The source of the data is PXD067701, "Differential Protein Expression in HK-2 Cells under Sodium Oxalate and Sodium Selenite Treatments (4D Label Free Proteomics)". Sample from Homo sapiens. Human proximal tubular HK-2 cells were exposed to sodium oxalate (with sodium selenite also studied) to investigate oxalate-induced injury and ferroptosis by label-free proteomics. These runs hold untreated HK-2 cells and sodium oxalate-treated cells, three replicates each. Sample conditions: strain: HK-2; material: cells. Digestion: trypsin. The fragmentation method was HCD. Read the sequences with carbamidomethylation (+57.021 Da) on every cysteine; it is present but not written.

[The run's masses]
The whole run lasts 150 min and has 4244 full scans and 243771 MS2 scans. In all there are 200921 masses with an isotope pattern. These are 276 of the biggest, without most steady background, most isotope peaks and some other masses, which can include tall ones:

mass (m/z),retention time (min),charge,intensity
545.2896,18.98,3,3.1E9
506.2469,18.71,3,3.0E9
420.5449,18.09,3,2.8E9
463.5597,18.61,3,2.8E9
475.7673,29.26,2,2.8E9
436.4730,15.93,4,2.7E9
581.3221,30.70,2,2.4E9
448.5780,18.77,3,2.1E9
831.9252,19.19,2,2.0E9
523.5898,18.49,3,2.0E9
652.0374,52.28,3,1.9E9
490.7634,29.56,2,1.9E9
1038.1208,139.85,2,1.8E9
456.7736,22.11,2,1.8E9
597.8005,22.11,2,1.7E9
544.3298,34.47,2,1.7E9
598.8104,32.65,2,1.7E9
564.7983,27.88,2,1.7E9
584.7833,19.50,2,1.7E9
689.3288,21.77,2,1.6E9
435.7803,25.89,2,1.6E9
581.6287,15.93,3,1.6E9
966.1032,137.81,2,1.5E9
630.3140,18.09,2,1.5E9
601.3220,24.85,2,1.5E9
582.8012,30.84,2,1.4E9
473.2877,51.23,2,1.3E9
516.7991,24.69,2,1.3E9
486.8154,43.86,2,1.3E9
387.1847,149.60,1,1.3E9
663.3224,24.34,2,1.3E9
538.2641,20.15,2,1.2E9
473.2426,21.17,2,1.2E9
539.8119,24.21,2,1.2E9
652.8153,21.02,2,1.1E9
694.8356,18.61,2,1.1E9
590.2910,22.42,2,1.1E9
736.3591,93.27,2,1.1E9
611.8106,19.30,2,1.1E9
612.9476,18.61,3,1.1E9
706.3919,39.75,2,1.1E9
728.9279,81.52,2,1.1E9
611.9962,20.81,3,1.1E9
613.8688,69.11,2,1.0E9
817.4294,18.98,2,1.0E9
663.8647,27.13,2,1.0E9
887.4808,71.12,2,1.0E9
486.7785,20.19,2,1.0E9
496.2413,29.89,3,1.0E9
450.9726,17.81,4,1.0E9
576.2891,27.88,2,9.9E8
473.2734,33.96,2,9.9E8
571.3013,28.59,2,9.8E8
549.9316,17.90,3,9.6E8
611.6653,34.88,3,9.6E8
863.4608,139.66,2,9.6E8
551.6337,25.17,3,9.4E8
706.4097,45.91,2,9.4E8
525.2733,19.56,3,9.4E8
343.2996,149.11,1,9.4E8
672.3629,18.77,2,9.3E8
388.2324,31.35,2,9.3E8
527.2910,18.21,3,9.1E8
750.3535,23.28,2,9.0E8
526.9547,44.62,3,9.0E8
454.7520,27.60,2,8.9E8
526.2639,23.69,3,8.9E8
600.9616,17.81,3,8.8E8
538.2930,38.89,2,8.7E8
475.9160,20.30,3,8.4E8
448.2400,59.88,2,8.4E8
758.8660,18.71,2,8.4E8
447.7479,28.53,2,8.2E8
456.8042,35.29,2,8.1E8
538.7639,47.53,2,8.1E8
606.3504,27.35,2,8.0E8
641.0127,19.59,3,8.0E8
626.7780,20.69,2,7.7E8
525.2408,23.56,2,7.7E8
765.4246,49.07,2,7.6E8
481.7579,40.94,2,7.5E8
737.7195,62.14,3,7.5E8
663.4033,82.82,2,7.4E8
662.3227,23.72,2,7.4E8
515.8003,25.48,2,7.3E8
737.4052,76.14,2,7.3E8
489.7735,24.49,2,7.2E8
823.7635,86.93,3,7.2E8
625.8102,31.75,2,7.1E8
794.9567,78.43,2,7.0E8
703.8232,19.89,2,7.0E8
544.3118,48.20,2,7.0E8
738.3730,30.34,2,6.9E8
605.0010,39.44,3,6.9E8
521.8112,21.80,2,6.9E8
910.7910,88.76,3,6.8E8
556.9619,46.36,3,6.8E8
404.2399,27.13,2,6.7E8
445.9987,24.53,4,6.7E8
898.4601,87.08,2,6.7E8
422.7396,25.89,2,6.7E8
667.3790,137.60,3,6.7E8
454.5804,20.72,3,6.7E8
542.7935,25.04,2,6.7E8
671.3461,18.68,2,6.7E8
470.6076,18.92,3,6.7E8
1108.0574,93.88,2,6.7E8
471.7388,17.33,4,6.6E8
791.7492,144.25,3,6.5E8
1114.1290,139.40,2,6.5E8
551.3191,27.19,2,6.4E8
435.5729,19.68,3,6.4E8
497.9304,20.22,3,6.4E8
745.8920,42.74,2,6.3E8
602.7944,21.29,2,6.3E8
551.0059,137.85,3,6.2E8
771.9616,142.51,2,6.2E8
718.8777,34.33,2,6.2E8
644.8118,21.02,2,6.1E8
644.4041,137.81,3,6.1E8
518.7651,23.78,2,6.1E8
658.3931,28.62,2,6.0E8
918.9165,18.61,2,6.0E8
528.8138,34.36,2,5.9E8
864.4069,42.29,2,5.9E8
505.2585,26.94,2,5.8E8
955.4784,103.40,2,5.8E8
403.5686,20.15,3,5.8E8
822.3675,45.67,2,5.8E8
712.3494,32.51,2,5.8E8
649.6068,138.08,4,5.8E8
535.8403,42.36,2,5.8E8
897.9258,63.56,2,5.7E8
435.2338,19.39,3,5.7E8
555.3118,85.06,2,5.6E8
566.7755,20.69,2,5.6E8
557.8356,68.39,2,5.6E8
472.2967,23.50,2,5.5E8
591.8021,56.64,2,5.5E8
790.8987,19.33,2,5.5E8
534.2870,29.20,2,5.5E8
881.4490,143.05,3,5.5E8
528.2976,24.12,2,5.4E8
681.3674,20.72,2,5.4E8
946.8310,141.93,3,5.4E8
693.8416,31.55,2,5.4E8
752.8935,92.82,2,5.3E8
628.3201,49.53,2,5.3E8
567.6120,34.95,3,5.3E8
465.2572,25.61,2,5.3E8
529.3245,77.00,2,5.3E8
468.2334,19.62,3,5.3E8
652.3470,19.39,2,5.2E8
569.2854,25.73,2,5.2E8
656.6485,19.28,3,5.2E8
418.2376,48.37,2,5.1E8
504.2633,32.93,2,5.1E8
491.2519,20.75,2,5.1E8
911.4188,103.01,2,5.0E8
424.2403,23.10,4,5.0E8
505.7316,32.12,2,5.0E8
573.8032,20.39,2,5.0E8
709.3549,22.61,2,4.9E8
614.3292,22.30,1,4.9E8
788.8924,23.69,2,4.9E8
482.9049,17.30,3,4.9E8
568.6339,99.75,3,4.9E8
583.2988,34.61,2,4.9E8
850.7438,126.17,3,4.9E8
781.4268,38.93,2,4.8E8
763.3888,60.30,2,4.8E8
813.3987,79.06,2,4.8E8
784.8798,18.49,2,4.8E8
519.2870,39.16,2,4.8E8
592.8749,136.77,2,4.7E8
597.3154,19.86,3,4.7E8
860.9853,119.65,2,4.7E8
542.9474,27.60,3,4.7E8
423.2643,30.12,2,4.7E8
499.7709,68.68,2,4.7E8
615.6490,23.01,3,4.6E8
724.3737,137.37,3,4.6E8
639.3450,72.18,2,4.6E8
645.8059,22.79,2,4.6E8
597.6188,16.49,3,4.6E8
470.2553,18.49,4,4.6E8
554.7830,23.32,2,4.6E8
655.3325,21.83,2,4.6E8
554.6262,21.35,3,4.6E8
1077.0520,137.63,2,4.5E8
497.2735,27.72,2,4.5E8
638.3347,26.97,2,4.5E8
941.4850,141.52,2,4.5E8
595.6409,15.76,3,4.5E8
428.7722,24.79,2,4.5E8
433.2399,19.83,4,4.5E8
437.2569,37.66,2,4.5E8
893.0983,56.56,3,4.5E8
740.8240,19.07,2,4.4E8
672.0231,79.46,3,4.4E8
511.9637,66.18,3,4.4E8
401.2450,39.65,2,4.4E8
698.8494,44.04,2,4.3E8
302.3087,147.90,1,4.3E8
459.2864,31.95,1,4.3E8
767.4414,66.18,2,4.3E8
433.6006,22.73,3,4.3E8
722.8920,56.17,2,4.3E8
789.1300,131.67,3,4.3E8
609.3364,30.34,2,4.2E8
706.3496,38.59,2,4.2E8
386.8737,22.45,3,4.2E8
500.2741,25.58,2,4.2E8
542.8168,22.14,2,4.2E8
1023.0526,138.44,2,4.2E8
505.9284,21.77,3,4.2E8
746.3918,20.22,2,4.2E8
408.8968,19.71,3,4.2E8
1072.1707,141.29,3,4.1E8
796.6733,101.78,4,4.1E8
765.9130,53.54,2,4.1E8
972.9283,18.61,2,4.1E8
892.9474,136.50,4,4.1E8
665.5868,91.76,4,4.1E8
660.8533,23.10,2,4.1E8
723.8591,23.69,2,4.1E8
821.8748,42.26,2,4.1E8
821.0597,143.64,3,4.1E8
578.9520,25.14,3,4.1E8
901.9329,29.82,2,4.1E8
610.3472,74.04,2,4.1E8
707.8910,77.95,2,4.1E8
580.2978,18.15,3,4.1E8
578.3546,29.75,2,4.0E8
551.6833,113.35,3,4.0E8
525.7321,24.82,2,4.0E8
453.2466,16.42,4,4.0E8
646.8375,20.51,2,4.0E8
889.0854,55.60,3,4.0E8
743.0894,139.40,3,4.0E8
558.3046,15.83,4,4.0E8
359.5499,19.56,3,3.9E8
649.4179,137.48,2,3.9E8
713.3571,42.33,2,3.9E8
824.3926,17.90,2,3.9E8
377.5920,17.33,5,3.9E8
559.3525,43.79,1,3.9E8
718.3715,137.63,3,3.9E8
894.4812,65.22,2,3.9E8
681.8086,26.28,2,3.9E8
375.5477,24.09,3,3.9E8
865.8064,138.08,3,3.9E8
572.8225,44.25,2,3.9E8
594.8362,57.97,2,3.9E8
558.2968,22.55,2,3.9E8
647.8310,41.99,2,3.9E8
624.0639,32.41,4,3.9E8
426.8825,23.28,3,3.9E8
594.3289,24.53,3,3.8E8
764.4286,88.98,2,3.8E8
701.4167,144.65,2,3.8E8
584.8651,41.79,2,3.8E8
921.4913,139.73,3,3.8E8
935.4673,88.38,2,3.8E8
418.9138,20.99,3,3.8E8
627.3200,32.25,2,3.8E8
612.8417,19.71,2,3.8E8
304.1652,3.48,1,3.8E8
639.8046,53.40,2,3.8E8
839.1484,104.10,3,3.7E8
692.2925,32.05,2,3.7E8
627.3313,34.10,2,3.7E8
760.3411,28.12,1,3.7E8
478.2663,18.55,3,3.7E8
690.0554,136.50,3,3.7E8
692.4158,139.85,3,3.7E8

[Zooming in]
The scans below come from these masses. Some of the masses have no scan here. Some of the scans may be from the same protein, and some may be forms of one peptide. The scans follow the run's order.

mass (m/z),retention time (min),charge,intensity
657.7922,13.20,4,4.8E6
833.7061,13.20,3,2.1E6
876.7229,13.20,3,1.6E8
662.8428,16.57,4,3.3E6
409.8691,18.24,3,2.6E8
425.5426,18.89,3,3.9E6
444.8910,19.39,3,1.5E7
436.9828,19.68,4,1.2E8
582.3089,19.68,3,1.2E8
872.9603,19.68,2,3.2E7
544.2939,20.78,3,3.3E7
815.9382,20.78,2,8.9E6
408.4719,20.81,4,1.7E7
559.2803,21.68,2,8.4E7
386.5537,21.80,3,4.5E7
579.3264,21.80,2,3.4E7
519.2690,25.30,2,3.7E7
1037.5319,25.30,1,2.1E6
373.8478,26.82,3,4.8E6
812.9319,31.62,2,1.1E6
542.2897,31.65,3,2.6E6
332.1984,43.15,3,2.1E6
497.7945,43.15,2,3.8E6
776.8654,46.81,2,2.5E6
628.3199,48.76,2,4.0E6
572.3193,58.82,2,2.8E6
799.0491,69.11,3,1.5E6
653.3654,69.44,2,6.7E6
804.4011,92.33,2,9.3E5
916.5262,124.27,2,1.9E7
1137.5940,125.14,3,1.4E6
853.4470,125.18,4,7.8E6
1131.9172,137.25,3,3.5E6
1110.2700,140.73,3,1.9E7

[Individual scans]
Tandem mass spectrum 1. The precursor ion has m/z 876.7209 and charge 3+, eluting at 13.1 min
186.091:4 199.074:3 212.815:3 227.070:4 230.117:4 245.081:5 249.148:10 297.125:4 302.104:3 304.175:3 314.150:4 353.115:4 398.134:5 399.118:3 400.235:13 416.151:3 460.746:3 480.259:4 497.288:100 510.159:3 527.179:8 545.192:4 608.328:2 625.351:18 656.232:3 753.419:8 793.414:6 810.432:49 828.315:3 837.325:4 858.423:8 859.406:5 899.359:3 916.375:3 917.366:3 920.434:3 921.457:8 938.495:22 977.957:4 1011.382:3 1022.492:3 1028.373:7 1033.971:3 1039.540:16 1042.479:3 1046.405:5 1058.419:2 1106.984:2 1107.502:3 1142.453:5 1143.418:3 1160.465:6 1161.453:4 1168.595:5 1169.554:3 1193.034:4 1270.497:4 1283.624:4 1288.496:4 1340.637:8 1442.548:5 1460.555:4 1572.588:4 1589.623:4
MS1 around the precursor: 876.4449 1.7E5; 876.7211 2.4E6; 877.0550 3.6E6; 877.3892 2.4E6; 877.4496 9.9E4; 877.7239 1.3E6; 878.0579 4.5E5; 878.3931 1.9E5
Ranked matches:
  EDGNEEDKENQGDETQGQQPPQR - confident
Ion assignments: 497.288 = y4, 810.432 = y7, 938.495 = y8, 625.351 = y5, 1039.540 = y9, 400.235 = y3, 249.148 = y4++, 1340.637 = y12, 753.419 = y6, 921.457 = y8-NH3, 527.179 = b5-H2O, 793.414 = y7-NH3, 1160.465 = b10, 1168.595 = y10, 1046.405 = b9, 1142.453 = b10-H2O, 398.134 = b4-H2O, 245.081 = b2, 1442.548 = b13-H2O, 545.192 = b5, 480.259 = y4-NH3, 230.117 = int TQ, 314.150 = int QGQ, 1288.496 = b11, 1283.624 = y11, 1460.555 = b13, 1270.497 = b11-H2O, 977.957 = y17++, 227.070 = b2-H2O, 1589.623 = b14, 186.091 = int QG, 1572.588 = b14-NH3, 837.325 = b15-NH3++, 920.434 = y16++, 917.366 = b8, 1042.479 = y18++, 399.118 = b4-NH3, 302.104 = b3, 1033.971 = y18-NH3++, 416.151 = b4, 1143.418 = b10-NH3, 899.359 = b8-H2O, 656.232 = b6-H2O, 608.328 = y5-NH3

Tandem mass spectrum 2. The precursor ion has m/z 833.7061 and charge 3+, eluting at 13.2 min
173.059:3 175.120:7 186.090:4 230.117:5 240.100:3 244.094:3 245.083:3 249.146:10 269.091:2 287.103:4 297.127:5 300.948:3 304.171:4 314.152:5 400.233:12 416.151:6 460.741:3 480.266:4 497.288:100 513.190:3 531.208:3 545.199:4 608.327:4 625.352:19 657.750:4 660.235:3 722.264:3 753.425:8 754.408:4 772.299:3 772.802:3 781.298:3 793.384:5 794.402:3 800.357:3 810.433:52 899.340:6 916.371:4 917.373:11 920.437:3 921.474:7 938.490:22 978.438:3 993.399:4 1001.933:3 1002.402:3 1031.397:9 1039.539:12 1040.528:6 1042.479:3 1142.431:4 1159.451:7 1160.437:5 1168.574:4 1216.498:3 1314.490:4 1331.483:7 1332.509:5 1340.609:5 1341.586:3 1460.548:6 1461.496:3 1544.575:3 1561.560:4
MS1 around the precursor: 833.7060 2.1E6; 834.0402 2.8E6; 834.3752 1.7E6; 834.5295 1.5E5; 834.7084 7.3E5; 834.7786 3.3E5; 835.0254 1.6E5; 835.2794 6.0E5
Against scan 1, the neutral mass is about 129.04 Da lighter. The two peak together, so the shorter may have broken off the longer in the ion source. Shared peaks include scan 1's y5, y7, y8, y9, y10, y12, y16++ and y18++. Moved by the same mass: that scan's b3 to 173.059 (b2 here), b4 to 287.103 (b3 here), b5 to 416.151 (b4 here), b10 to 1031.397 (b9 here), b11 to 1159.451 (b10 here).
Ranked matches:
  DGNEEDKENQGDETQGQQPPQR - confident
Ion assignments: 497.288 = y4, 810.433 = y7, 938.490 = y8, 625.352 = y5, 1039.539 = y9, 400.233 = y3, 249.146 = y4++, 1031.397 = b9, 1159.451 = b10, 175.120 = y1, 921.474 = y8-NH3, 1331.483 = b12, 899.340 = b8-H2O, 416.151 = b4, 1460.548 = b13, 230.117 = int TQ, 793.384 = y7-NH3, 1340.609 = y12, 1168.574 = y10, 993.399 = b18-NH3++, 608.327 = y5-NH3, 480.266 = y4-NH3, 287.103 = b3, 186.090 = int QG, 657.750 = b12-NH3++, 1314.490 = b12-NH3, 1142.431 = b10-NH3, 1561.560 = b14, 244.094 = int NE, 772.802 = b14-NH3++, 1544.575 = b14-NH3, 1216.498 = b11, 173.059 = b2, 1042.479 = y18++, 920.437 = y16++, 722.264 = b13-NH3++, 772.299 = b14-H2O++, 781.298 = b14++, 269.091 = b3-H2O

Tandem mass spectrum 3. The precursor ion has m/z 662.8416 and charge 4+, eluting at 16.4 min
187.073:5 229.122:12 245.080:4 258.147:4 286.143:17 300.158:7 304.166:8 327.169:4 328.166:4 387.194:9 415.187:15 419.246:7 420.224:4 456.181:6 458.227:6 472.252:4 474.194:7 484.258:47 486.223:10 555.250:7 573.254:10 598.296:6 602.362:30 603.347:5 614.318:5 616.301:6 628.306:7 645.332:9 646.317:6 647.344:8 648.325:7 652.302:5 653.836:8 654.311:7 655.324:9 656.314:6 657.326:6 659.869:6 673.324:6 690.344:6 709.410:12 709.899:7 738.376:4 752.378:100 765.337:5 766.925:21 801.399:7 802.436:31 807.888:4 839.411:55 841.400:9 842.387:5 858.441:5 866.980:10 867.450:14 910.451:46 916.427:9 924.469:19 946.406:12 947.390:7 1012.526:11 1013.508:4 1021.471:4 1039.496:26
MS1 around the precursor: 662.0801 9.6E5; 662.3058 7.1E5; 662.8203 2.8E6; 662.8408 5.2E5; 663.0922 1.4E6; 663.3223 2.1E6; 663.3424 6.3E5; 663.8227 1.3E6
Ranked matches:
  KSQGAGSGQDEADVDPQRPPRPEVK - probable
Ion assignments: 802.436 = y14++, 602.362 = y10++, 766.925 = y13++, 924.469 = y16++, 286.143 = int ADV, 415.187 = int EADV, 709.410 = y12++, 655.324 = b8-H2O, 645.332 = a8, 916.427 = b10, 801.399 = b9, 659.869 = y11++, 656.314 = b8-NH3, 673.324 = b8, 616.301 = b7, 598.296 = b7-H2O, 858.441 = y15-NH3++, 328.166 = b8-H2O++, 472.252 = b5, 327.169 = b3-NH3

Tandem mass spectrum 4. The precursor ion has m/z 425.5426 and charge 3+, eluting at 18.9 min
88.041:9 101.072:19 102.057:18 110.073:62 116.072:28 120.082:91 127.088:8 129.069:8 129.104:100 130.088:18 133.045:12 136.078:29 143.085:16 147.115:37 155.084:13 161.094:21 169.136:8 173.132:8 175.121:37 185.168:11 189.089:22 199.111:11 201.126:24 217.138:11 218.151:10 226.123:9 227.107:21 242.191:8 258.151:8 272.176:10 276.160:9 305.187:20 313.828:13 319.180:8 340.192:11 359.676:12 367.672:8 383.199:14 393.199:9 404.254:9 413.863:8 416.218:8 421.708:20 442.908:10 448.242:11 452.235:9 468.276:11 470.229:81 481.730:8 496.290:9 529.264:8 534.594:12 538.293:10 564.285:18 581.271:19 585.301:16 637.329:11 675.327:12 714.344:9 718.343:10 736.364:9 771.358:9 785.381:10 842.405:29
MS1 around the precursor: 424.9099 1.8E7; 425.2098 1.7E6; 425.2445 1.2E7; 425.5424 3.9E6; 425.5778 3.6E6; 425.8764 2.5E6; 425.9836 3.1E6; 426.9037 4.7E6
Ranked matches:
  STFPGAEHCLR - confident
Ion assignments: 120.082 = imm. F, 470.229 = y8++, 110.073 = imm. H, 175.121 = y1, 842.405 = y7, 189.089 = b2, 161.094 = a2, 421.708 = y7++, 102.057 = imm. E, 585.301 = y4, 133.045 = imm. C(cam), 448.242 = y3, 785.381 = y6, 393.199 = y6++, 714.344 = y5, 226.123 = int PGA

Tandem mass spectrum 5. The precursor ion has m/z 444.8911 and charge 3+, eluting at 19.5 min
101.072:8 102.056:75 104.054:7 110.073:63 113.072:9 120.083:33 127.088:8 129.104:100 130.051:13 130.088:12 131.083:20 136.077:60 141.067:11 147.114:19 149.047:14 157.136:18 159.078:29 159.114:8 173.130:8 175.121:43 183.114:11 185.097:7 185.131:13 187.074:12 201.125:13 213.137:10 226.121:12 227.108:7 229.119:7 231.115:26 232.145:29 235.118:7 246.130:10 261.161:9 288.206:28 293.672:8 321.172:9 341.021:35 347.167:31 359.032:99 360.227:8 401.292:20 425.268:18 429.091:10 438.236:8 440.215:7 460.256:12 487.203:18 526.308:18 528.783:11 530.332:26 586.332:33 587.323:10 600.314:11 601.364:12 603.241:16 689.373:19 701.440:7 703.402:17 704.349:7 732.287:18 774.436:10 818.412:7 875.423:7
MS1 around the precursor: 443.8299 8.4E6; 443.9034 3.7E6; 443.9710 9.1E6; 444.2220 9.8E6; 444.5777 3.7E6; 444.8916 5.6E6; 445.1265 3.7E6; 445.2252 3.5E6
Ranked matches:
  DRDSEEAEIIR - probable
Ion assignments: 102.056 = imm. E, 175.121 = y1, 288.206 = y2, 530.332 = y4, 401.292 = y3, 732.287 = b6, 603.241 = b5, 601.364 = y5, 600.314 = y10-H2O++

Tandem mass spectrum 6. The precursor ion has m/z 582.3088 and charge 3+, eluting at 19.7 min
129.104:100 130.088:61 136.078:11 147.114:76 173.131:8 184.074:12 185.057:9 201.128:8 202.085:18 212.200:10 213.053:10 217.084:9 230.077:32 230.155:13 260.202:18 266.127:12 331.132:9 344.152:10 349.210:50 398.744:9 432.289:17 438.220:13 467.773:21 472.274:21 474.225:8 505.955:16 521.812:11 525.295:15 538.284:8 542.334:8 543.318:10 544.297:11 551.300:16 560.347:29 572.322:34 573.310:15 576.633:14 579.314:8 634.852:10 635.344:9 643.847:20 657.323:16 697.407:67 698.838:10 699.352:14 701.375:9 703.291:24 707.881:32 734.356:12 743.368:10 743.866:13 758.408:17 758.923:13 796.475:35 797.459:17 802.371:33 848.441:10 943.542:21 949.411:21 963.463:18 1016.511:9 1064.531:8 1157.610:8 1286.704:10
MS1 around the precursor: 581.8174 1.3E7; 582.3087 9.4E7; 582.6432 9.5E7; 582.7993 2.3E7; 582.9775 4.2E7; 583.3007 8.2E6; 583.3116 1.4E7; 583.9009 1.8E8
Ranked matches:
  NDTKEDVFVHQTAIK - confident
Ion assignments: 129.104 = y1-H2O, 147.114 = y1, 697.407 = y6, 130.088 = y1-NH3, 349.210 = y6++, 796.475 = y7, 802.371 = b7, 230.077 = b2, 707.881 = y12++, 560.347 = y5, 703.291 = b6, 472.274 = y8++, 943.542 = y8, 949.411 = b8, 643.847 = y11++, 202.085 = a2, 260.202 = y2, 758.408 = y13++, 432.289 = y4, 657.323 = b11++, 576.633 = precursor-NH3+++, 743.866 = b13++ 13C, 266.127 = int HQ, 734.356 = b13-H2O++, 521.812 = y9++, 213.053 = b2-NH3, 1286.704 = y11, 543.318 = y5-NH3, 743.368 = b13++, 634.852 = y11-H2O++, 698.838 = b12-H2O++, 331.132 = b3, 635.344 = y11-NH3++, 217.084 = int DT, 398.744 = y7++, 542.334 = y5-H2O, 474.225 = int DTKE, 1157.610 = y10, 579.314 = y10++

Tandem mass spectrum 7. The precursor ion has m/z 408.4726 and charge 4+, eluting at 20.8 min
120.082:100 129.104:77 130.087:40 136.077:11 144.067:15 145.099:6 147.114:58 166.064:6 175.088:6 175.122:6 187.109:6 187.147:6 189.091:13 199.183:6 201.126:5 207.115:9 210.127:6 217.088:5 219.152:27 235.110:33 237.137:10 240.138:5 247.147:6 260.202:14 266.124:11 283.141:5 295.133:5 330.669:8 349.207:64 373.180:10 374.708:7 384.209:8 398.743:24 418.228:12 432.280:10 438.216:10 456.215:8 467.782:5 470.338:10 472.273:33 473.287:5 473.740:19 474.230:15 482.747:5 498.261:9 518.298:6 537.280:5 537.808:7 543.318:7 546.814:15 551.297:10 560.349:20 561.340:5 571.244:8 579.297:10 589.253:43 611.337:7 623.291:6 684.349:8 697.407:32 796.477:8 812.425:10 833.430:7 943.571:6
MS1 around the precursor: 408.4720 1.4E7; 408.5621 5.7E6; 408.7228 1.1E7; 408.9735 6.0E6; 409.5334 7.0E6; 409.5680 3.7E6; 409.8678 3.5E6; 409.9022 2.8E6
Compared with scan 6, this peptide measures about 114.04 Da lighter. The peaks in common include scan 6's y1, y2, y5, y6, y6++, y7, y7++ and y8++. Shifted by that mass: scan 6's b6 to 589.253 (b5 here).
Ranked matches:
  DTKEDVFVHQTAIK - confident
Ion assignments: 120.082 = imm. F, 129.104 = y1-H2O, 349.207 = y6++, 147.114 = y1, 589.253 = b5, 130.087 = y1-NH3, 472.273 = y8++, 697.407 = y6, 219.152 = int VF-CO, 398.743 = y7++, 560.349 = y5, 474.230 = b4, 260.202 = y2, 189.091 = a2, 438.216 = int HQTA, 237.137 = int VH, 571.244 = b5-H2O, 796.477 = y7, 384.209 = int FVH, 456.215 = b4-H2O, 543.318 = y5-NH3, 247.147 = int VF, 295.133 = b5++

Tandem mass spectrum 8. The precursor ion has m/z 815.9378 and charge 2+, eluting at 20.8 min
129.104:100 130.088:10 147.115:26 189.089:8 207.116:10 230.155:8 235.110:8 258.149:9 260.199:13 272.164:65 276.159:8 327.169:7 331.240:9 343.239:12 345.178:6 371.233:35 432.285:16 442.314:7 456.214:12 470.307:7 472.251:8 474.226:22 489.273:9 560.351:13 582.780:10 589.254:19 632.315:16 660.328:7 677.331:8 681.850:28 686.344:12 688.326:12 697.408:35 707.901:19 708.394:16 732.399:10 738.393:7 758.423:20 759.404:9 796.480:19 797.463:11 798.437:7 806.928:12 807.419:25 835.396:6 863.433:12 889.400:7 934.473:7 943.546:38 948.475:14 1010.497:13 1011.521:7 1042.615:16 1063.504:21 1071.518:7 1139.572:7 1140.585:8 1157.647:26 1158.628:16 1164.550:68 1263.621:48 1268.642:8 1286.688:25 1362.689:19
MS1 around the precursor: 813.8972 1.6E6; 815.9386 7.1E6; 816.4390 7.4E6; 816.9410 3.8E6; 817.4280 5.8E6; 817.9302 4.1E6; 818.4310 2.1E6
Same neutral mass as scan 7, in a different charge state and at about the same time. The peaks in common include scan 7's b4, b5, y1, y2, y5, y6 and y7.
Ranked matches:
  DTKEDVFVHQTAIK - confident
Ion assignments: 129.104 = y1-H2O, 943.546 = y8, 697.408 = y6, 147.115 = y1, 1157.647 = y10, 1286.688 = y11, 807.419 = precursor-NH3++, 474.226 = b4, 758.423 = y13++, 796.480 = y7, 589.254 = b5, 707.901 = y12++, 432.285 = y4, 1042.615 = y9, 560.351 = y5, 260.199 = y2, 688.326 = b6, 456.214 = b4-H2O, 686.344 = b12++, 806.928 = precursor-H2O++, 130.088 = y1-NH3, 258.149 = int KE, 331.240 = y3, 230.155 = int TK, 189.089 = a2, 677.331 = b12-H2O++, 1071.518 = b9, 660.328 = a6, 327.169 = b3-H2O, 934.473 = b8, 345.178 = b3, 835.396 = b7

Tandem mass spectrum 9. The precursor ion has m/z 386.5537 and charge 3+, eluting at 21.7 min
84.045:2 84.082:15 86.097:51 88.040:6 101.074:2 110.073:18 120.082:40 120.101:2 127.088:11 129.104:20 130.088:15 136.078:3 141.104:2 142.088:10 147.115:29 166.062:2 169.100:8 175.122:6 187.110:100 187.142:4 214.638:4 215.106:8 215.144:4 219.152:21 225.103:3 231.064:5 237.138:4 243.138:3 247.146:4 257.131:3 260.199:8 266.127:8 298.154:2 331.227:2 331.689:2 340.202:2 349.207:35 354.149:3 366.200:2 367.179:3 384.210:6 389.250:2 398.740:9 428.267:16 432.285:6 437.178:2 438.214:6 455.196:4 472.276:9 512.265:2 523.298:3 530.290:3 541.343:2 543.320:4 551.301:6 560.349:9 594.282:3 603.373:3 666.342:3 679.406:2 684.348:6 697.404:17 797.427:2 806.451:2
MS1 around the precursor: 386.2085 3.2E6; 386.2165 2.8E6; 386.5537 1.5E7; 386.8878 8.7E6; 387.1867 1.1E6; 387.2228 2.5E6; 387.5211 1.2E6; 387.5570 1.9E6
Against scan 8, this peptide measures about 473.22 Da lighter. Shared peaks include that scan's y1, y2, y4, y5 and y6. Shifted by that mass: scan 8's b6 to 215.106 (b2 here).
Ranked matches:
  DVFVHQTAIK - confident
Ion assignments: 187.110 = a2, 86.097 = imm. L/I, 120.082 = imm. F, 349.207 = y6++, 147.115 = y1, 219.152 = int VF-CO, 129.104 = y1-H2O, 110.073 = imm. H, 697.404 = y6, 130.088 = y1-NH3, 84.082 = imm. K-NH3, 398.740 = y7++, 472.276 = y8++, 560.349 = y5, 260.199 = y2, 215.106 = b2, 266.127 = int HQ, 432.285 = y4, 88.040 = a1, 438.214 = int HQTA, 237.138 = int VH, 543.320 = y5-NH3, 247.146 = int VF, 340.202 = y6-H2O++, 84.045 = imm. Q-NH3, 512.265 = int FVHQ

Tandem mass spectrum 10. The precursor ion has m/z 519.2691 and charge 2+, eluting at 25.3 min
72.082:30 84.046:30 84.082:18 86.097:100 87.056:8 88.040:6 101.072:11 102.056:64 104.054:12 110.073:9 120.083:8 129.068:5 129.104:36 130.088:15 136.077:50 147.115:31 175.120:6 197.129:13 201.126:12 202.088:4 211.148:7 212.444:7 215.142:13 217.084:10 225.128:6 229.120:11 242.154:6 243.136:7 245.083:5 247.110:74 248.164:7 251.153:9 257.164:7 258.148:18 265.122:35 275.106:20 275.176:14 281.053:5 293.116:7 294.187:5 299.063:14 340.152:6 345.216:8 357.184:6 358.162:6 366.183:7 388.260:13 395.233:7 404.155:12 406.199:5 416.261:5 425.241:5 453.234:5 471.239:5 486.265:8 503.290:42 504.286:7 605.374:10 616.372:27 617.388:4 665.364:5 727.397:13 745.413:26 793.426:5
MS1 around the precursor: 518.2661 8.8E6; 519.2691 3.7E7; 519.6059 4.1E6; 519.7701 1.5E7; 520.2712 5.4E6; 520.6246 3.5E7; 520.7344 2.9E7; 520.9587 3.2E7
Ranked matches:
  EYEIDLQK - confident
Ion assignments: 86.097 = imm. L/I, 102.056 = a1, 136.077 = imm. Y, 503.290 = y4, 129.104 = y1-H2O, 265.122 = a2, 147.115 = y1, 84.046 = imm. E-H2O, 616.372 = y5, 745.413 = y6, 275.106 = b2-H2O, 84.082 = imm. K-NH3, 258.148 = y2-NH3, 130.088 = y1-NH3, 275.176 = y2, 727.397 = y6-H2O, 388.260 = y3, 404.155 = b3-H2O, 201.126 = int ID-CO, 101.072 = imm. Q, 229.120 = int ID, 486.265 = y4-NH3, 257.164 = y2-H2O, 243.136 = y4-H2O++, 293.116 = b2, 242.154 = int LQ, 88.040 = imm. D, 357.184 = int DLQ, 406.199 = int YEI

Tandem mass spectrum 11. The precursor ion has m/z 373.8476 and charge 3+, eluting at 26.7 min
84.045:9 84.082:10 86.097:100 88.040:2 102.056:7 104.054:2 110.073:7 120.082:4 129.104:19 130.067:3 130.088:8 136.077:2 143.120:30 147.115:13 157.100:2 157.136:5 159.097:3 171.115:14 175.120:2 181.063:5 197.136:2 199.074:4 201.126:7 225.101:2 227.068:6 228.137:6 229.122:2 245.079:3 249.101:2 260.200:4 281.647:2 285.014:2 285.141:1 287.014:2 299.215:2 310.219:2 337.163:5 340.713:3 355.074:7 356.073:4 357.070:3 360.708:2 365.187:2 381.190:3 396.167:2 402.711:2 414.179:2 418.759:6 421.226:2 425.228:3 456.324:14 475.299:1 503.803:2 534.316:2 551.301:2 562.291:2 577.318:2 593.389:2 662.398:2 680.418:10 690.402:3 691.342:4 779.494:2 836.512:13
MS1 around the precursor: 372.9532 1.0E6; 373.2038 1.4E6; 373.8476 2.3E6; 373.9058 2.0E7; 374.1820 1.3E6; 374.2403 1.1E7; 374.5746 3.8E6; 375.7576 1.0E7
Ranked matches:
  EDAIEHFMK - confident
Ion assignments: 86.097 = imm. L/I, 129.104 = y1-H2O, 147.115 = y1, 84.082 = imm. K-NH3, 84.045 = imm. E-H2O, 130.088 = y1-NH3, 102.056 = a1, 110.073 = imm. H, 227.068 = b2-H2O, 337.163 = y5-H2O++, 120.082 = imm. F, 245.079 = b2, 425.228 = y3, 562.291 = y4, 402.711 = y6++, 88.040 = imm. D, 414.179 = int EHF, 281.647 = y4++, 104.054 = imm. M

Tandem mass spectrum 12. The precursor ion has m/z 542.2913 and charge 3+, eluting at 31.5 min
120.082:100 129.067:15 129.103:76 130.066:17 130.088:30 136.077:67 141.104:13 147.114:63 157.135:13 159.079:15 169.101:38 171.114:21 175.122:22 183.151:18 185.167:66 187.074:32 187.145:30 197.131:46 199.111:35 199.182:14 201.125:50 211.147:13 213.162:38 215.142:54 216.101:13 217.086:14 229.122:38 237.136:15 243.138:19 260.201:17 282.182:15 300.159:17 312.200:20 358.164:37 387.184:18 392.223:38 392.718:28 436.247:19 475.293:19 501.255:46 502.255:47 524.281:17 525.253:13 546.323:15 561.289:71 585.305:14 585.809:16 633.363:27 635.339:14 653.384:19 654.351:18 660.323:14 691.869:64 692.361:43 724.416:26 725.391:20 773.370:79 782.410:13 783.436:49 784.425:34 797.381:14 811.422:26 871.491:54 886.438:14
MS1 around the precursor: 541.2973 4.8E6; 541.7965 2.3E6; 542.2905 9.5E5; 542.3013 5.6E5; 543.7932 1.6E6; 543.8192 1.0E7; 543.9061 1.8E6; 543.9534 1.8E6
Ranked matches:
  ELGFRPEYSASQLK - confident
Ion assignments: 120.082 = imm. F, 129.103 = y1-H2O, 136.077 = imm. Y, 691.869 = y12++, 147.114 = y1, 215.142 = a2, 130.088 = y1-NH3, 633.363 = y6, 811.422 = b7-H2O, 475.293 = y4, 243.138 = b2, 654.351 = y11-H2O++, 260.201 = y2, 300.159 = b3, 546.323 = y5

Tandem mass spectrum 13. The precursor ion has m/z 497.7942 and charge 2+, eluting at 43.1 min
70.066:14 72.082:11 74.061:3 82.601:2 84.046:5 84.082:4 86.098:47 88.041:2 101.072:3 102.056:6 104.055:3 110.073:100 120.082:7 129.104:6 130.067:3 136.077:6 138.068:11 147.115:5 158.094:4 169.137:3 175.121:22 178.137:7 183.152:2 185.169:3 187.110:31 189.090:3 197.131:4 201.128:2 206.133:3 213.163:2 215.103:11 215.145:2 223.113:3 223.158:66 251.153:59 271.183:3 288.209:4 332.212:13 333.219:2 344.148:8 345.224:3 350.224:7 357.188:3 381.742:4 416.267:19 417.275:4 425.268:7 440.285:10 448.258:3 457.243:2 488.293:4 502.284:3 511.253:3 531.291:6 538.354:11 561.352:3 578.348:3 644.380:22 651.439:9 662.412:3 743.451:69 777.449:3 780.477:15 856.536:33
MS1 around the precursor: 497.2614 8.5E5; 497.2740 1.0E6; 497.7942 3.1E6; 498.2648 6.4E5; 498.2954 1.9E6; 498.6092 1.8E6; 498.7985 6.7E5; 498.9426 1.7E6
Ranked matches:
  DVEILHLR - confident
Ion assignments: 110.073 = imm. H, 86.098 = imm. L/I, 187.110 = a2, 175.121 = y1, 780.477 = y6, 215.103 = b2, 72.082 = imm. V, 538.354 = y4, 440.285 = y7++, 651.439 = y5, 344.148 = b3, 425.268 = y3, 102.056 = imm. E, 84.046 = imm. E-H2O, 288.209 = y2, 381.742 = y6-H2O++, 158.094 = y1-NH3, 271.183 = y2-NH3, 457.243 = b4, 88.041 = a1

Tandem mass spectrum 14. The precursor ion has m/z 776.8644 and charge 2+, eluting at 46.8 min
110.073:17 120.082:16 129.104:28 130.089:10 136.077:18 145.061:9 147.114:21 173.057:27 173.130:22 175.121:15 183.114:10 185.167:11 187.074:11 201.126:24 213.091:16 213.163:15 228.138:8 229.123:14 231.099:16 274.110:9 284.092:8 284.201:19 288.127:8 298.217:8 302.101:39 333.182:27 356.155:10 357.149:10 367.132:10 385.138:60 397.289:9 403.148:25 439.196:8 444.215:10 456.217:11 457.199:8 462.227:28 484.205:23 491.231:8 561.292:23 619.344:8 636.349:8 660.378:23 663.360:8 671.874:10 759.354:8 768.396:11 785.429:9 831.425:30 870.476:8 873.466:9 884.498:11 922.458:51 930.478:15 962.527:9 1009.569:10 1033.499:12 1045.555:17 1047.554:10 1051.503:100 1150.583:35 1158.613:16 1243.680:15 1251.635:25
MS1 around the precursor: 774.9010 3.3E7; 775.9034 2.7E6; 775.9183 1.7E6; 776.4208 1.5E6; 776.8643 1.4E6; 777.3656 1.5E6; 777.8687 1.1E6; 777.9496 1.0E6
Ranked matches:
  DGETVEFDVVEGEK - confident
Ion assignments: 1051.503 = y9, 385.138 = b4-H2O, 922.458 = y8, 302.101 = b3, 1150.583 = y10, 129.104 = y1-H2O, 462.227 = y4, 333.182 = y3, 173.057 = b2, 403.148 = b4, 1251.635 = y11, 201.126 = int TV, 561.292 = y5, 484.205 = b5-H2O, 173.130 = int TV-CO, 147.114 = y1, 120.082 = imm. F, 213.091 = int ET-H2O, 231.099 = int ET, 1033.499 = y9-H2O, 187.074 = int GE, 130.089 = y1-NH3, 444.215 = y4-H2O, 183.114 = int TV-H2O, 145.061 = a2, 274.110 = a3, 284.092 = b3-H2O

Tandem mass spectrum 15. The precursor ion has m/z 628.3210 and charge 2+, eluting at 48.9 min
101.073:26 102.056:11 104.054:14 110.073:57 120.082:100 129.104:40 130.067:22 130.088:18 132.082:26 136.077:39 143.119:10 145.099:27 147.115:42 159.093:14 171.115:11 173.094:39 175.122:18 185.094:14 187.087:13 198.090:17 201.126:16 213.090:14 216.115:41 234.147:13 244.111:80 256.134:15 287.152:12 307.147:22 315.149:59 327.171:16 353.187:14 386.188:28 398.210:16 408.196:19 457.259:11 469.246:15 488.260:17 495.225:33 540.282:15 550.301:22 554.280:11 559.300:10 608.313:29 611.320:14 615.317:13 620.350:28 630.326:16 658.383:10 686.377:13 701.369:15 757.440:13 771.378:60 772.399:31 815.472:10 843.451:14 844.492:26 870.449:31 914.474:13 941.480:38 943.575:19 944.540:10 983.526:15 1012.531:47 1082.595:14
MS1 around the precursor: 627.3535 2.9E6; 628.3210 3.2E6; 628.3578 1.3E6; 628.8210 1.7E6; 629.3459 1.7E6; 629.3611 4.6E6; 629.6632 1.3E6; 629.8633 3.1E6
Ranked matches:
  GWAAVYLSTCK - confident
Ion assignments: 244.111 = b2, 771.378 = y6, 315.149 = b3, 1012.531 = y9, 147.115 = y1, 216.115 = a2, 129.104 = y1-H2O, 136.077 = imm. Y, 941.480 = y8, 495.225 = y4, 870.449 = y7, 608.313 = y5, 386.188 = b4, 307.147 = y2, 408.196 = y3, 130.088 = y1-NH3, 159.093 = imm. W, 287.152 = a3

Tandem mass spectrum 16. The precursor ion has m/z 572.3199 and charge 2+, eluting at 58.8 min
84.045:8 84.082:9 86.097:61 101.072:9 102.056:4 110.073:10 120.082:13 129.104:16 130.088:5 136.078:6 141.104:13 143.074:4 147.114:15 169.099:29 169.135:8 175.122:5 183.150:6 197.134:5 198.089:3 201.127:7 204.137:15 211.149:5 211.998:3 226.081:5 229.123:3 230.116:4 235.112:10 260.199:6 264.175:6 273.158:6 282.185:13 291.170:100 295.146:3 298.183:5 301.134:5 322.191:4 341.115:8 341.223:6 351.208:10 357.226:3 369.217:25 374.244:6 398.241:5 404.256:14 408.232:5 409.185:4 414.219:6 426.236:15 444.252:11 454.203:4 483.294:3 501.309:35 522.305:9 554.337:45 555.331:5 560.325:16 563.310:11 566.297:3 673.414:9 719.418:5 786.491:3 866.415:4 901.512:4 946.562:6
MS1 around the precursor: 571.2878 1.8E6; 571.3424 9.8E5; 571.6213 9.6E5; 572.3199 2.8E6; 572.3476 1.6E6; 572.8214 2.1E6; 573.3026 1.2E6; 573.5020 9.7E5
Ranked matches:
  QNDLIWNIK - confident
Ion assignments: 86.097 = imm. L/I, 129.104 = y1-H2O, 560.325 = y4, 147.114 = y1, 563.310 = precursor-H2O++, 84.082 = imm. K-NH3, 673.414 = y5, 101.072 = a1, 84.045 = imm. Q-NH3, 341.115 = b3-NH3, 260.199 = y2, 414.219 = int IWN, 374.244 = y3, 130.088 = y1-NH3, 226.081 = b2-NH3, 454.203 = b4-NH3, 566.297 = b5-H2O, 786.491 = y6

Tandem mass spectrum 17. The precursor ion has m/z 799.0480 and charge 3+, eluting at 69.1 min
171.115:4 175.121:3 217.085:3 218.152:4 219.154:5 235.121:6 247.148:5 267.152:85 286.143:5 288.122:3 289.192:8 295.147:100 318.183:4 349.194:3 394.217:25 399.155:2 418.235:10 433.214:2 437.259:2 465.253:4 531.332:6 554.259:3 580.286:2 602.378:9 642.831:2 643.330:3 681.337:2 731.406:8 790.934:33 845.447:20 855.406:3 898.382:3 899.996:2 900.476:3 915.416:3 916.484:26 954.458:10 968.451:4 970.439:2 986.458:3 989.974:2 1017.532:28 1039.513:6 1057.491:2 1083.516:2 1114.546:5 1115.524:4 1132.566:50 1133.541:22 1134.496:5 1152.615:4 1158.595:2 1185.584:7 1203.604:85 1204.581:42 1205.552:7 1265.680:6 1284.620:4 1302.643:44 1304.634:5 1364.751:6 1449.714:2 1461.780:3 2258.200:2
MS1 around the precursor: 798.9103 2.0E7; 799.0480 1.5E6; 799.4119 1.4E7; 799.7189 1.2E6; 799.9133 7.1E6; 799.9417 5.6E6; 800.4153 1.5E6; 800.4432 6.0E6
Ranked matches:
  EATDAPEQVEEILDHSEQQAR - likely
Ion assignments: 1133.541 = y20++, 954.458 = y16++, 175.121 = y1, 855.406 = y7, 989.974 = y17++, 399.155 = b4-H2O, 970.439 = y8, 1083.516 = y9

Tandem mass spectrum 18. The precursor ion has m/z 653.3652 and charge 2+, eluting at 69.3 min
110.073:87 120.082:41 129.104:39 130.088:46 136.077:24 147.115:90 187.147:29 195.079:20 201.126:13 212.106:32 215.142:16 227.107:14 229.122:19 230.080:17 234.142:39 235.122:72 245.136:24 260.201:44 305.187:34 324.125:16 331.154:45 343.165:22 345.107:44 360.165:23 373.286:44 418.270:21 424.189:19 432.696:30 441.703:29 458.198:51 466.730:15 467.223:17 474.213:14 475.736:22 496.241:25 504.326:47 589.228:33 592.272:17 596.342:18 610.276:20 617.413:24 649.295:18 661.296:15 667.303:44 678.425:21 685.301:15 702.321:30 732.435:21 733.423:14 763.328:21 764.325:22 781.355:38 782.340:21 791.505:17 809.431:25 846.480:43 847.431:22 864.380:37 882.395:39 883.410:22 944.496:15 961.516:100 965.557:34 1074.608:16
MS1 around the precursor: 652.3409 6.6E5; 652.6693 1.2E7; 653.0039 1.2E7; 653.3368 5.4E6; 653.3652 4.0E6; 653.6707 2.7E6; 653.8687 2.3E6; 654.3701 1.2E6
Ranked matches:
  NPESSLFIIASK - confident
Ion assignments: 147.115 = y1, 130.088 = y1-NH3, 120.082 = imm. F, 129.104 = y1-H2O, 234.142 = y2, 965.557 = y9, 305.187 = y3, 212.106 = b2, 678.425 = y6, 418.270 = y4, 610.276 = b6-H2O, 195.079 = b2-NH3, 596.342 = y11++, 791.505 = y7, 324.125 = b3-NH3

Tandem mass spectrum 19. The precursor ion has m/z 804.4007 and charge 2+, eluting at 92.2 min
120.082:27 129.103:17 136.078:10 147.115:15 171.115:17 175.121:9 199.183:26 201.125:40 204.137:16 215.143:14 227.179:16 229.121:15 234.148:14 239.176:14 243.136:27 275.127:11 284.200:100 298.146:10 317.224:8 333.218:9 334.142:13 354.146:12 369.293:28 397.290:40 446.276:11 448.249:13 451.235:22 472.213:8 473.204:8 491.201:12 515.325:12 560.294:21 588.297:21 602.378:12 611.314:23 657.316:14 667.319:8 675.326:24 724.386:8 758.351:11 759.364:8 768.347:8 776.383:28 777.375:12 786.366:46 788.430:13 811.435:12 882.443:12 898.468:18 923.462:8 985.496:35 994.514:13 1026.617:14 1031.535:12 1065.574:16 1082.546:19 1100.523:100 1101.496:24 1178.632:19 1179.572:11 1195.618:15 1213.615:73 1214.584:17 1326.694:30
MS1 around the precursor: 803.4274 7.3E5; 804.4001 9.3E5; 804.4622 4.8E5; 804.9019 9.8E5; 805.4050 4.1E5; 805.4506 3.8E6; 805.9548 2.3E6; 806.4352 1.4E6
Ranked matches:
  DINSFDQWGVELGK - likely
Ion assignments: 201.125 = a2, 120.082 = imm. F, 129.103 = y1-H2O, 204.137 = y2, 147.115 = y1, 229.121 = b2, 1031.535 = y9, 317.224 = y3

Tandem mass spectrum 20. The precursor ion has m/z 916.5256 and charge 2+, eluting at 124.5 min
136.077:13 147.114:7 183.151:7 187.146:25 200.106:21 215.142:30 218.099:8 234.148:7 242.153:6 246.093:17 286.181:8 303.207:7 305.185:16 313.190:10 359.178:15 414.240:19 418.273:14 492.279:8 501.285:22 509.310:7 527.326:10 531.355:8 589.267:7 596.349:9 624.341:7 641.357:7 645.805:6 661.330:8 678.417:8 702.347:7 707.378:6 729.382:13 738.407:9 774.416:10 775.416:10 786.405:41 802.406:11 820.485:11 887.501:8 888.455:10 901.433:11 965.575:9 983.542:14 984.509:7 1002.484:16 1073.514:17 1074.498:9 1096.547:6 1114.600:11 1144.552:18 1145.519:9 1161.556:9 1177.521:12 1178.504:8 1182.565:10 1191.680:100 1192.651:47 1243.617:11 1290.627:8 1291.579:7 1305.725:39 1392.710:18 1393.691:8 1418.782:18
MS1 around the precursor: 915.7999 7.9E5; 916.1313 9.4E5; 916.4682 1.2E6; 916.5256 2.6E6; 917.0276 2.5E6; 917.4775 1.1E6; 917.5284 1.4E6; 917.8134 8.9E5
Against scan 18, the neutral mass is about 526.32 Da heavier. Recurring here: that scan's y1, y2, y3, y4, y6, y9 and y11++.
Ranked matches:
  TLAQLNPESSLFIIASK - confident
Ion assignments: 1191.680 = y11, 1305.725 = y12, 215.142 = b2, 187.146 = a2, 414.240 = b4, 1418.782 = y13, 305.185 = y3, 418.273 = y4, 527.326 = b5, 313.190 = int LAQ, 738.407 = b7, 596.349 = y11++, 965.575 = y9, 286.181 = b3, 661.330 = int PESSLF, 531.355 = y5, 678.417 = y6, 509.310 = b5-H2O, 624.341 = b6-NH3, 147.114 = y1, 641.357 = b6, 234.148 = y2

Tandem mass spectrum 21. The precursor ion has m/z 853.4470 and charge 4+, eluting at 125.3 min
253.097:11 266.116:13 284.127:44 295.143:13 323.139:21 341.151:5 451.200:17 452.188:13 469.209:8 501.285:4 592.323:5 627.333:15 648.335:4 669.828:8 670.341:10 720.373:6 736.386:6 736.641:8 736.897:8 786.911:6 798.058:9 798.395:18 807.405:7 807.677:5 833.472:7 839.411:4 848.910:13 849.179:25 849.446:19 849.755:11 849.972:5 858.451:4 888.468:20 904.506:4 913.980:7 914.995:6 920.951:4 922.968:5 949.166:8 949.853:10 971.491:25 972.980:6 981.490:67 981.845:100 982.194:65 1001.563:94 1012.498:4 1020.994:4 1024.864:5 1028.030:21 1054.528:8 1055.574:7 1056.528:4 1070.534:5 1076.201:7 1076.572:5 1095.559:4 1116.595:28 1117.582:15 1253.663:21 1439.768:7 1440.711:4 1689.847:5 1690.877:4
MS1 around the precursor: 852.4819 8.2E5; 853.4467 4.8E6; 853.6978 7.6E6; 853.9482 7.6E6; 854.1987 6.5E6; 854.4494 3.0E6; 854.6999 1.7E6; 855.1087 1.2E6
Ranked matches:
  QGPGEPPPRPDLDPELYLSVHDPAGALQAAFR - probable
Ion assignments: 1001.563 = y10, 284.127 = int PGE, 1116.595 = y11, 849.179 = precursor-NH3++++, 1253.663 = y12, 1028.030 = y19++, 323.139 = b4-NH3, 849.446 = y16-H2O++, 451.200 = b5-H2O, 627.333 = y12++, 266.116 = b3-NH3, 452.188 = b5-NH3, 469.209 = b5, 669.828 = b13-H2O++, 949.166 = y26+++, 1439.768 = y14, 833.472 = y8, 914.995 = y17++, 720.373 = y14++, 1070.534 = b20-H2O++, 341.151 = int GPGE, 1076.572 = y20-H2O++, 592.323 = y5, 920.951 = b17-H2O++, 839.411 = b16-H2O++, 1020.994 = b19-H2O++, 501.285 = y10++, 858.451 = y16++, 904.506 = y9

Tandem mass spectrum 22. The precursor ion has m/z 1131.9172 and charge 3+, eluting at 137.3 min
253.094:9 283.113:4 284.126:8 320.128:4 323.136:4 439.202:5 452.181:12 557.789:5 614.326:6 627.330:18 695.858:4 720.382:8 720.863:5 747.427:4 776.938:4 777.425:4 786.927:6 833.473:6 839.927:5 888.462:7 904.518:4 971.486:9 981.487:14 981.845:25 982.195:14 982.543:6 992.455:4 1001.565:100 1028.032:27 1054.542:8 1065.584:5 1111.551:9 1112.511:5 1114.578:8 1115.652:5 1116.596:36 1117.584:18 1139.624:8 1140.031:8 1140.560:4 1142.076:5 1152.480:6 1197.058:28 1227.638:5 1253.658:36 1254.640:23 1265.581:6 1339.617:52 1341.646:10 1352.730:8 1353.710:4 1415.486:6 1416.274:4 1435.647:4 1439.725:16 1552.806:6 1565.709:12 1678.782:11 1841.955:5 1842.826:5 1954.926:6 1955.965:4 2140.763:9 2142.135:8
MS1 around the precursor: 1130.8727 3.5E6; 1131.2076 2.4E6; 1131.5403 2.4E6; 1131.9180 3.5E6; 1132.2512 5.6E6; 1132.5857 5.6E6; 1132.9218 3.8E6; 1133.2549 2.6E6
Relative to scan 21, this peptide measures about 17.03 Da lighter. Shared peaks include scan 21's y8, y9, y10, y11, y12, y12++, y14++ and y19++. Moved by the same mass: scan 21's b5 to 452.181.
Ranked matches:
  (-17.03)-QGPGEPPPRPDLDPELYLSVHDPAGALQAAFR - probable
Ion assignments: 1001.565 = y10, 1339.617 = b13, 1253.658 = y12, 1116.596 = y11, 1197.058 = b22++, 1028.032 = y19++, 627.330 = y12++, 1439.725 = y14, 452.181 = b5, 1565.709 = b15, 1678.782 = b16, 253.094 = int HD, 1352.730 = y13, 284.126 = int PGE, 720.382 = y14++, 833.473 = y8, 1954.926 = b18, 1552.806 = y15, 1142.076 = y21++, 904.518 = y9, 323.136 = b4

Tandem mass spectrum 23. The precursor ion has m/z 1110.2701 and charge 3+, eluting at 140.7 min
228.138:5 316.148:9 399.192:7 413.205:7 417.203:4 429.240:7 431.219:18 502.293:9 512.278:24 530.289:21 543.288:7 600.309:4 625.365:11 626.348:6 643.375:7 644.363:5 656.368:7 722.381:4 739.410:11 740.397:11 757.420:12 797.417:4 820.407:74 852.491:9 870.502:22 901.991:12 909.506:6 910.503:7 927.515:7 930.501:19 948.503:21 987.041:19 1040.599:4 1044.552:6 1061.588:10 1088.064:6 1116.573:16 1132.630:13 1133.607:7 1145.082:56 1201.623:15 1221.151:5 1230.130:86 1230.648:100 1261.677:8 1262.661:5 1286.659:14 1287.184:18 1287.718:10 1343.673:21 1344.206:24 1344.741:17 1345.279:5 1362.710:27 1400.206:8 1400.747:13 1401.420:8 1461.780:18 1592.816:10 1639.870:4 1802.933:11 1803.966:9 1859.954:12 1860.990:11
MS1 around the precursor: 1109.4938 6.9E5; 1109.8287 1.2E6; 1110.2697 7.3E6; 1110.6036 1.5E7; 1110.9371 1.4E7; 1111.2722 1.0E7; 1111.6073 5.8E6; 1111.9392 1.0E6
Ranked matches:
  TITDVINIGIGGSDLGPLMVTEALKPYSSGGPR - confident
Ion assignments: 1230.130 = y25++, 820.407 = y8, 1145.082 = y23++, 1362.710 = y13, 512.278 = b5-H2O, 870.502 = b8, 948.503 = y9, 530.289 = b5, 1343.673 = y27++, 930.501 = y18++, 987.041 = y19++, 1461.780 = y14, 431.219 = b4, 1116.573 = y22++, 1201.623 = y24++, 1286.659 = y26++, 1132.630 = y11, 757.420 = b7, 901.991 = y17++, 1859.954 = y18, 625.365 = b6-H2O, 739.410 = b7-H2O, 1802.933 = y17, 740.397 = b7-NH3, 1061.588 = y10, 1592.816 = y15, 502.293 = a5, 852.491 = b8-H2O, 1261.677 = y12, 927.515 = b9, 643.375 = b6, 910.503 = b9-NH3, 429.240 = int ITDV, 413.205 = b4-H2O, 1088.064 = y21++, 1044.552 = y20++, 909.506 = b9-H2O, 228.138 = int IN, 1221.151 = y25-H2O++, 722.381 = y14-H2O++, 1040.599 = b10

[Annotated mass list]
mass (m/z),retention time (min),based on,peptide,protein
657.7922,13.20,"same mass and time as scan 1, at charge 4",EDGNEEDKENQGDETQGQQPPQR,YBX1
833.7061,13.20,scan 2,DGNEEDKENQGDETQGQQPPQR,YBX1
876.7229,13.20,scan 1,EDGNEEDKENQGDETQGQQPPQR,YBX1
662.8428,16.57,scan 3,KSQGAGSGQDEADVDPQRPPRPEVK,DCDC2
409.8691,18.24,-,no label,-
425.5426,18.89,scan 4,STFPGAEHCLR,NSUN5 (or a close relative)
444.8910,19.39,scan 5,DRDSEEAEIIR,PARP1
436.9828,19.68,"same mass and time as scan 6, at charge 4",NDTKEDVFVHQTAIK,YBX1 (or a close relative)
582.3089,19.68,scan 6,NDTKEDVFVHQTAIK,YBX1 (or a close relative)
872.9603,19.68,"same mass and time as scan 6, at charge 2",NDTKEDVFVHQTAIK,YBX1 (or a close relative)
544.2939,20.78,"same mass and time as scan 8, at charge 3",DTKEDVFVHQTAIK,YBX1 (or a close relative)
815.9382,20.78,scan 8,DTKEDVFVHQTAIK,YBX1 (or a close relative)
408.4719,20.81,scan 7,DTKEDVFVHQTAIK,YBX1 (or a close relative)
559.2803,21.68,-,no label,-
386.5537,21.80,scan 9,DVFVHQTAIK,YBX1 (or a close relative)
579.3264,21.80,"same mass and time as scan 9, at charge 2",DVFVHQTAIK,YBX1 (or a close relative)
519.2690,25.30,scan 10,EYEIDLQK,PARP1
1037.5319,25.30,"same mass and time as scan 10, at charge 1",EYEIDLQK,PARP1
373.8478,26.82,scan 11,EDAIEHFMK,PARP1
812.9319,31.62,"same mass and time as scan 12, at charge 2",ELGFRPEYSASQLK,PARP1
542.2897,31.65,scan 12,ELGFRPEYSASQLK,PARP1
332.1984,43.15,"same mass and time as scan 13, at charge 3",DVEILHLR,SPECC1L
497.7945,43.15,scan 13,DVEILHLR,SPECC1L
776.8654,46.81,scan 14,DGETVEFDVVEGEK,YBX1 (or a close relative)
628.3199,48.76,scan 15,GWAAVYLSTCK,TAPBP
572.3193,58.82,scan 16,QNDLIWNIK,PARP1
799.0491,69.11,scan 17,EATDAPEQVEEILDHSEQQAR (uncertain),"DCDC2, if the peptide is right"
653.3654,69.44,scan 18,NPESSLFIIASK,GPI
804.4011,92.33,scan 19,DINSFDQWGVELGK (uncertain),"GPI, if the peptide is right"
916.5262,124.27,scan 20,TLAQLNPESSLFIIASK,GPI
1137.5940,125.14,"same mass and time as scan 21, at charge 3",QGPGEPPPRPDLDPELYLSVHDPAGALQAAFR,TAPBP
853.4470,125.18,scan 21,QGPGEPPPRPDLDPELYLSVHDPAGALQAAFR,TAPBP
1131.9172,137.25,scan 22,(-17.03)-QGPGEPPPRPDLDPELYLSVHDPAGALQAAFR,TAPBP
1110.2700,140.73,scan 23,TITDVINIGIGGSDLGPLMVTEALKPYSSGGPR,GPI

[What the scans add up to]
- Scans 1, 2, 6, 7, 8, 9 and 14: 6 peptides of Y-box-binding protein 1 (YBX1, P67809). These scans cover residues 78-92, 105-118 and 257-279 of its 324 residues. 4 of the peptides could also come from a close relative.
- Scans 5, 10, 11, 12 and 16: 5 peptides of Poly [ADP-ribose] polymerase 1 (PARP1, P09874). These scans cover residues 169-182, 241-249, 608-616, 688-695 and 805-815 of its 1014 residues.
- Scans 15, 21 and 22: 2 peptides of Tapasin (TAPBP, O15533). These scans cover residues 49-80 and 431-441 of its 448 residues.
- Scans 18, 20 and 23: 3 peptides of Glucose-6-phosphate isomerase (GPI, P06744). These scans cover residues 148-180 and 195-211 of its 558 residues. Scan 19 may belong here too.